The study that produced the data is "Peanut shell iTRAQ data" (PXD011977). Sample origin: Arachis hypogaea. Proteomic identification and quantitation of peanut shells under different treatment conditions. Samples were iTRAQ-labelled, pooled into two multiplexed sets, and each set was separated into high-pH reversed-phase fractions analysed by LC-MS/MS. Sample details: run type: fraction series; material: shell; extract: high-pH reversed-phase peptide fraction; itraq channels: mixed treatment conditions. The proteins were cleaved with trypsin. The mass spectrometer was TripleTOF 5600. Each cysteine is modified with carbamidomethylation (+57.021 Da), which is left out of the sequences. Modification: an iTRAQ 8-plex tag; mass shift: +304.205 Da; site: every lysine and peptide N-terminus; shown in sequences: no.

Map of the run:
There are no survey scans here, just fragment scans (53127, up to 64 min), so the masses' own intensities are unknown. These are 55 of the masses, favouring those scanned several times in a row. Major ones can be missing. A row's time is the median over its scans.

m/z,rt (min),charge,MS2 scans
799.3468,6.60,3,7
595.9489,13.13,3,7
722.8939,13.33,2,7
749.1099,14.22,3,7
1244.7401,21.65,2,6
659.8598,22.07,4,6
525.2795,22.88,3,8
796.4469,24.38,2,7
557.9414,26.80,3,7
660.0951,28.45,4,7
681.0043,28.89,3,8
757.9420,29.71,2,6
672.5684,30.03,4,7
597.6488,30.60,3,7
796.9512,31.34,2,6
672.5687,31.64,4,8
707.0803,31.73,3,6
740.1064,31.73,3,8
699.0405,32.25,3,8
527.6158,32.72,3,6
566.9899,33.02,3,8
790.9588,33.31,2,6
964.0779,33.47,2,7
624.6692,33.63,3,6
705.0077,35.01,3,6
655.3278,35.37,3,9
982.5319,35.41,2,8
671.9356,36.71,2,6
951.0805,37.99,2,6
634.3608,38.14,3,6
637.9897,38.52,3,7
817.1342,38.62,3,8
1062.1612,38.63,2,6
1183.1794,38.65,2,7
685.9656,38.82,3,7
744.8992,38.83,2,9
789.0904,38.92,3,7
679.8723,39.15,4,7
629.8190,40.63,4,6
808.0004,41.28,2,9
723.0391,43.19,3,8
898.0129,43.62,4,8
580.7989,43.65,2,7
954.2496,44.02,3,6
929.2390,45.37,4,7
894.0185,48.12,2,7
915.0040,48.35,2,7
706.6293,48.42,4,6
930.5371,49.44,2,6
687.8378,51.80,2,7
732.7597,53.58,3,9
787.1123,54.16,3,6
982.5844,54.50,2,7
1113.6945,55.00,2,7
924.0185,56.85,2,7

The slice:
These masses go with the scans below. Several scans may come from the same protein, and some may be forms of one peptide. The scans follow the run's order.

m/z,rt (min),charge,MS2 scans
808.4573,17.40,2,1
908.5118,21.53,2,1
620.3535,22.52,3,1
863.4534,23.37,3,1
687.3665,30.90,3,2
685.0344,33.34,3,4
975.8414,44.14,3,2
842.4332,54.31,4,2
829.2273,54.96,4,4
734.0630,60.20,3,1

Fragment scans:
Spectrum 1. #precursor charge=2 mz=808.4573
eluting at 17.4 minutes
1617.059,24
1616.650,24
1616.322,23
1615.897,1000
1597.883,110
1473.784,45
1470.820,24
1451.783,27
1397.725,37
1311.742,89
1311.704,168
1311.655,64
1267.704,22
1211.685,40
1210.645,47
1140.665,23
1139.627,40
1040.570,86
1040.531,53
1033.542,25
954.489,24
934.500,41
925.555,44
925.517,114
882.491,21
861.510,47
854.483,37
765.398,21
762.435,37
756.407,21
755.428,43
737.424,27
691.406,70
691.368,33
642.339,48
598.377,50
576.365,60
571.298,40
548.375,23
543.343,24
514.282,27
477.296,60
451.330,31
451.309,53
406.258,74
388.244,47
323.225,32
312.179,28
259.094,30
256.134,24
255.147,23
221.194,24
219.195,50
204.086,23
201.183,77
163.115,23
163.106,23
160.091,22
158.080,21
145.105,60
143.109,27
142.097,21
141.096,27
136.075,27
Rank 1: TAVDAVIAGGAGGPR [99%]
From: BHLH domain-containing protein (Ahy_A09g041704, A0A445BDJ6)
Interpreted peaks:
  255.147 y2-NH3
  406.258 b1
  477.296 b2
  514.282 y6
  548.375 a3
  571.298 y7
  576.365 b3
  642.339 y8
  691.406 b4
  755.428 y9
  762.435 b5
  854.483 y10
  861.510 b6
  925.517 y11
  1040.531 y12
  1139.627 y13
  1210.645 y14

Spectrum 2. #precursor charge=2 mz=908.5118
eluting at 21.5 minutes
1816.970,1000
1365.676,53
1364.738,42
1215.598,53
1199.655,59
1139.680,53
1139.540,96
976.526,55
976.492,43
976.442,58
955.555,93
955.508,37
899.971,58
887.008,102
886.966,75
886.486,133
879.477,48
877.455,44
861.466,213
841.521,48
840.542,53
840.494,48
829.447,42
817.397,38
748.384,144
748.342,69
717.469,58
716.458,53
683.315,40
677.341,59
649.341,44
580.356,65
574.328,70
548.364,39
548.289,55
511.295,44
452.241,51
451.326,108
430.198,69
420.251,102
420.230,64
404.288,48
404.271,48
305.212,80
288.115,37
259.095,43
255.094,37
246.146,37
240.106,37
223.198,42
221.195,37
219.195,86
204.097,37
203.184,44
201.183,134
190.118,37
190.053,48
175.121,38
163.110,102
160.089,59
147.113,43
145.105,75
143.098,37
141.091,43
Rank 1: unknown

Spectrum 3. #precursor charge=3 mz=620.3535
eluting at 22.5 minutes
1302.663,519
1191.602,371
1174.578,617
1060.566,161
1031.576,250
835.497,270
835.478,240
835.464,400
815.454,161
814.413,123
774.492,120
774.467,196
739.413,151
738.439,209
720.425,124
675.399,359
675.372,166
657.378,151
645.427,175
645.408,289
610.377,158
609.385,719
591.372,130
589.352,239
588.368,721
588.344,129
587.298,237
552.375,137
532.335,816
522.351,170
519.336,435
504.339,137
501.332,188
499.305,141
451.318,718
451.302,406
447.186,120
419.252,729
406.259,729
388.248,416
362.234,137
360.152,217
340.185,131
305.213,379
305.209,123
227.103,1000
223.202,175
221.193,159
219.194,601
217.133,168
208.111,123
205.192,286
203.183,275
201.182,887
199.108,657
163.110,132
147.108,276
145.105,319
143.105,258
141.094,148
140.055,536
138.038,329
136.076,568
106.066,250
Rank 1: NLLETAYNNAK [99%]
From: C2H2-type domain-containing protein (Ahy_A07g033220, A0A445C8I5)
Interpreted peaks:
  136.076 imm(Y)
  305.213 tag ion
  419.252 b1
  451.318 y1
  504.339 a2
  522.351 y2
  532.335 b2
  645.427 b3
  774.467 b4

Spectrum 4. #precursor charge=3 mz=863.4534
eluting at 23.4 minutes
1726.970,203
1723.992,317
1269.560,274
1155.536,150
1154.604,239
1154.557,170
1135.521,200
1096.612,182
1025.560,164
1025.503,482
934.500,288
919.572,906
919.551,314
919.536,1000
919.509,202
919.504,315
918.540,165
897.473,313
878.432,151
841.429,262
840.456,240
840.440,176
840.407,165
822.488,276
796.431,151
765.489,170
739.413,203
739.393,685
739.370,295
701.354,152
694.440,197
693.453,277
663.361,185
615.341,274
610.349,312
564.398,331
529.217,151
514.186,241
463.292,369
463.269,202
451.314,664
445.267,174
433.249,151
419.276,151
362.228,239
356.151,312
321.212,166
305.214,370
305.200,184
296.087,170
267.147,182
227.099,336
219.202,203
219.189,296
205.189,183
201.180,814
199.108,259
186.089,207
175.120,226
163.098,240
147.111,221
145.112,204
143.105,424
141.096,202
Rank 1: GTFETGQEDSAEIPEELK [99%]
From: AAA+ ATPase domain-containing protein (Ahy_B10g104418, A0A444X5P9)
Interpreted peaks:
  362.228 b1
  445.267 b2-H2O
  451.314 y1
  564.398 y2
  610.349 b3
  693.453 y3
  739.393 b4
  822.488 y4
  840.440 b5
  897.473 b6
  919.536 y5
  1025.503 b7
  1154.557 b8

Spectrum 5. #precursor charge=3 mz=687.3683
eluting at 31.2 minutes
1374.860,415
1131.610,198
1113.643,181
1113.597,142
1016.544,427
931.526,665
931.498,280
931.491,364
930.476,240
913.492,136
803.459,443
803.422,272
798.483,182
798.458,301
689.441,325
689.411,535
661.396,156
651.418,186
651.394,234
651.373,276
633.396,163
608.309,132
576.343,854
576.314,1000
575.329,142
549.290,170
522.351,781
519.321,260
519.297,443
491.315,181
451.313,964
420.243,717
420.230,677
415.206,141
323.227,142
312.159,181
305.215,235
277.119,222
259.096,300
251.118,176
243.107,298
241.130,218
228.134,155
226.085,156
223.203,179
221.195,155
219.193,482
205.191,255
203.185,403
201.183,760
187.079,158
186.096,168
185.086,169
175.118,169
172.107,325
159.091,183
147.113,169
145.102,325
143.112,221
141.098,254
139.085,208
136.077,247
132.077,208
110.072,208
Rank 1: DVGLNQISMFEAK [99%]
From: 1,3-beta-glucan synthase (Ahy_A04g017064, A0A445D9U5)
Interpreted peaks:
  420.243 b1
  451.313 y1
  491.315 a2
  519.297 b2
  522.351 y2
  633.396 y3-H2O
  651.394 y3
  689.411 b4
  798.458 y4
  803.459 b5
  913.492 b6-H2O
  931.526 b6
  1016.544 y6
  1113.597 b8-H2O
  1131.610 b8

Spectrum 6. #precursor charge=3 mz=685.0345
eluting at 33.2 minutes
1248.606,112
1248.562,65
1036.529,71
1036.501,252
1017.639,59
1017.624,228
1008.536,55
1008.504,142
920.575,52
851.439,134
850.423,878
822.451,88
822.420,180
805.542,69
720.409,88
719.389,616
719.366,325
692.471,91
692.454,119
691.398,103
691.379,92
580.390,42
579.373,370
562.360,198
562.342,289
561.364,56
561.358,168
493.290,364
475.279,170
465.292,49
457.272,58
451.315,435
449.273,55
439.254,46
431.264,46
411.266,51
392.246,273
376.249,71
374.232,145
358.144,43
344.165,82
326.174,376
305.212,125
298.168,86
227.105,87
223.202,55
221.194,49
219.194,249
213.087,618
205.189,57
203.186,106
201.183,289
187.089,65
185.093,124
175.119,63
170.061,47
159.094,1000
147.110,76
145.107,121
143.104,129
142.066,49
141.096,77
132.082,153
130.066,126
Rank 1: STPEMWPDLIQK [99%]
From: Beta-galactosidase (Ahy_A08g039298, A0A445BVV8)
Interpreted peaks:
  159.094 imm(W)
  185.093 int PD-CO
  213.087 int PD
  305.212 tag ion
  358.144 int PEM
  392.246 b1
  439.254 int PDLI
  451.315 y1
  465.292 a2
  475.279 b2-H2O
  493.290 b2
  561.364 y2-H2O
  562.342 a3
  579.373 y2
  692.454 y3
  719.389 b4
  805.542 y4
  822.451 y11-H2O++
  850.423 b5
  920.575 y5
  1008.504 a6
  1017.624 y6
  1036.501 b6
  1248.606 b8

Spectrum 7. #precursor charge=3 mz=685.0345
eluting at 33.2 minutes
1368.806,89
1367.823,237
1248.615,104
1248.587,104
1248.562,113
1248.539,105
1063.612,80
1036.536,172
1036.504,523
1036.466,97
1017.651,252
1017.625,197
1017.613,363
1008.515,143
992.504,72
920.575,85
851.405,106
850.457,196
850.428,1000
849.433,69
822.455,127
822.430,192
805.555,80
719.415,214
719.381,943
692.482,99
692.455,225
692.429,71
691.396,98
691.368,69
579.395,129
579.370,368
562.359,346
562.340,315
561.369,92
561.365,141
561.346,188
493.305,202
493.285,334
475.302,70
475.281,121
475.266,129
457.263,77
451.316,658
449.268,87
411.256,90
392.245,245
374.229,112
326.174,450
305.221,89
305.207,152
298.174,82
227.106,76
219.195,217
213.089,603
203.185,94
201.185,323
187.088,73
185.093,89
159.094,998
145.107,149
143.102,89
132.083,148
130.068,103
Same precursor as scan 6 and at about the same time. Shared peaks include that scan's b6, b8, y1, y2, y3, y4, y5 and y6.
Rank 1: STPEMWPDLIQK [99%]
From: Beta-galactosidase (Ahy_A08g039298, A0A445BVV8)
Interpreted peaks:
  159.094 imm(W)
  392.245 b1
  451.316 y1
  475.281 b2-H2O
  493.285 b2
  561.365 y2-H2O
  562.359 a3
  579.370 y2
  691.396 a4
  692.455 y3
  719.381 b4
  805.555 y4
  822.430 y11-H2O++
  850.428 b5
  920.575 y5
  1008.515 a6
  1017.625 y6
  1036.504 b6
  1248.587 b8

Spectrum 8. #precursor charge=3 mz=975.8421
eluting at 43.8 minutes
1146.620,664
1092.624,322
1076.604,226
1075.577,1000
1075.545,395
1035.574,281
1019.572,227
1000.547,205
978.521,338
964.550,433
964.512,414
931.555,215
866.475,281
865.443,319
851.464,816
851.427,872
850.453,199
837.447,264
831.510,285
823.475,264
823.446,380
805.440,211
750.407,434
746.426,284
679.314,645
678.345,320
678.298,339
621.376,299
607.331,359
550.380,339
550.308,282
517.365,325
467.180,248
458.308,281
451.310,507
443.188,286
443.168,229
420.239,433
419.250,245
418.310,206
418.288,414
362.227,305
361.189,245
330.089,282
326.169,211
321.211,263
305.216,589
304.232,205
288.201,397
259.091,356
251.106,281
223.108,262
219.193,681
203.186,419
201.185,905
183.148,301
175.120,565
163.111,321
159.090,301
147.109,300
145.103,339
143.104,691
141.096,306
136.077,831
Rank 1: TSGGPFIATSYDYDAPIDEYGIIR [99%]
From: Beta-galactosidase (Ahy_A08g039298, A0A445BVV8)
Interpreted peaks:
  136.077 imm(Y)
  175.120 y1
  288.201 y2
  326.169 int PID
  458.308 y4
  467.180 int TSYD
  550.308 b3
  607.331 b4
  621.376 y5
  750.407 y6
  851.464 b6
  865.443 y7
  964.550 b7
  978.521 y8
  1035.574 b8
  1075.577 y9
  1146.620 y10

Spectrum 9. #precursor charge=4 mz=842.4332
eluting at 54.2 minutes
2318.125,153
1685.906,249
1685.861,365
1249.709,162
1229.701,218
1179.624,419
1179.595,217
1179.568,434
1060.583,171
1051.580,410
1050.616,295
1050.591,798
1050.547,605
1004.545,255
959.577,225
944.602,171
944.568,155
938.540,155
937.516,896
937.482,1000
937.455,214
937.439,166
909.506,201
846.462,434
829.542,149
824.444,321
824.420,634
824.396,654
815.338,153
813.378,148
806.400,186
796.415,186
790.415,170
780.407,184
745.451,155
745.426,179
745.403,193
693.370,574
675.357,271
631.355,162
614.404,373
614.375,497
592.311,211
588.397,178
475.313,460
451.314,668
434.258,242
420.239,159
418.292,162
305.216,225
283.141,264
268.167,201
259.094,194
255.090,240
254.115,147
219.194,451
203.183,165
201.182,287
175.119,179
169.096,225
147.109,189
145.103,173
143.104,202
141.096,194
Rank 1: EGTTMLLPSSASNPANMMAQALTMYK [90%]
From: Band 7 domain-containing protein (Ahy_A02g009817, A0A445EIG7)
Interpreted peaks:
  283.141 int NPA
  434.258 b1
  451.314 y1
  614.375 y2
  675.357 b4-H2O
  693.370 b4
  745.426 y3
  796.415 a5
  806.400 b5-H2O
  824.420 b5
  846.462 y4
  909.506 a6
  937.482 b6
  1050.591 b7
  1229.701 y8

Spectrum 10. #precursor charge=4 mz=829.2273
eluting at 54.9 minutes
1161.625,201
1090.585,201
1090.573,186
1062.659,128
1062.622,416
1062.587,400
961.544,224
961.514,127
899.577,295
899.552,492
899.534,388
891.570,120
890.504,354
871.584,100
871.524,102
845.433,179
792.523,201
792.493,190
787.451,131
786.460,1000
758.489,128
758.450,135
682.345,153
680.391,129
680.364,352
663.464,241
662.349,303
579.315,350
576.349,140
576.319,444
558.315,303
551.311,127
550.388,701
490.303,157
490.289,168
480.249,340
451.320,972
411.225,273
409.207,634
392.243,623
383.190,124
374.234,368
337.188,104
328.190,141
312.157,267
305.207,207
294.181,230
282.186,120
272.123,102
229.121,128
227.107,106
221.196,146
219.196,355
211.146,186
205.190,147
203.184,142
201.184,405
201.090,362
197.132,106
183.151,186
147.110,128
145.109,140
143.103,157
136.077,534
Rank 1: SPSPLLYPPVDAVTPLAEAEAVELVK [90%]
From: Proteasome subunit beta (Ahy_A02g006243, A0A445E9A2)
Interpreted peaks:
  136.077 imm(Y)
  272.123 int AEA
  294.181 int PPV
  312.157 int PVD
  383.190 int PVDA
  392.243 b1
  409.207 int PPVD
  411.225 int PLAE
  451.320 y1
  550.388 y2
  558.315 b3-H2O
  576.319 b3
  579.315 int PPVDAV
  663.464 y3
  786.460 b5
  792.523 y4
  891.570 y5
  899.552 b6
  1062.622 b7

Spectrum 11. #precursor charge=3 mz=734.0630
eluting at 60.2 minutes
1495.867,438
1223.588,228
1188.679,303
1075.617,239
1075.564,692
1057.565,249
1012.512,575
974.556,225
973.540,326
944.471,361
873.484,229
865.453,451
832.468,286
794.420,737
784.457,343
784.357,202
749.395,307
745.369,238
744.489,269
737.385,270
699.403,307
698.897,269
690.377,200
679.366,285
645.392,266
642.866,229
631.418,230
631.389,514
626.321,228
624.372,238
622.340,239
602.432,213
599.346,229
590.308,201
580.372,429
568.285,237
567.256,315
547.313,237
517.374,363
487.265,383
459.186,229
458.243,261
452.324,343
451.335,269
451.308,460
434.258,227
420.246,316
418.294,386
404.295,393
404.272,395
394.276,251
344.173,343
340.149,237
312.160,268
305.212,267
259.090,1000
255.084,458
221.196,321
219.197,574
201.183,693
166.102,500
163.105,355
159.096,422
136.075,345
Rank 1: VINLSEDIFAGFNSTLR [90%]
From: 1,3-beta-glucan synthase (Ahy_A04g017064, A0A445D9U5)
Interpreted peaks:
  305.212 tag ion
  517.374 b2
  631.418 b3
  737.385 y6
  744.489 b4
  794.420 y7
  865.453 y8
  1012.512 y9
  1057.565 b7-H2O
  1188.679 b8
  1223.588 y11-NH3

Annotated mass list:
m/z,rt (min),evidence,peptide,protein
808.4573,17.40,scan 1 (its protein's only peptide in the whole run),TAVDAVIAGGAGGPR,BHLH domain-containing protein (A0A445BDJ6) (rests on one peptide)
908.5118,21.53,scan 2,no label,-
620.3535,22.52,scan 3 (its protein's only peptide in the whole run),NLLETAYNNAK,C2H2-type domain-containing protein (A0A445C8I5) (rests on one peptide)
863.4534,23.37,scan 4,GTFETGQEDSAEIPEELK,AAA+ ATPase domain-containing protein (A0A444X5P9)
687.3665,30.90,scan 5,DVGLNQISMFEAK,"1,3-beta-glucan synthase (A0A445D9U5)"
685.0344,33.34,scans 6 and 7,STPEMWPDLIQK,Beta-galactosidase (A0A445BVV8)
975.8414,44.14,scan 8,TSGGPFIATSYDYDAPIDEYGIIR,Beta-galactosidase (A0A445BVV8)
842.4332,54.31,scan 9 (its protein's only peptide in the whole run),EGTTMLLPSSASNPANMMAQALTMYK,Band 7 domain-containing protein (A0A445EIG7) (rests on one peptide)
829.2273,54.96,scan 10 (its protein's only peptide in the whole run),SPSPLLYPPVDAVTPLAEAEAVELVK,Proteasome subunit beta (A0A445E9A2) (rests on one peptide)
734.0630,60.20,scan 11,VINLSEDIFAGFNSTLR,"1,3-beta-glucan synthase (A0A445D9U5)"

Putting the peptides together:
- Scans 5 and 11: 2 peptides of 1,3-beta-glucan synthase (Ahy_A04g017064, A0A445D9U5). These scans cover residues 1442-1458 and 1475-1487 of its 1956 residues.
- Scans 6, 7 and 8: 2 peptides of Beta-galactosidase (Ahy_A08g039298, A0A445BVV8). These scans cover residues 70-81 and 319-342 of its 865 residues.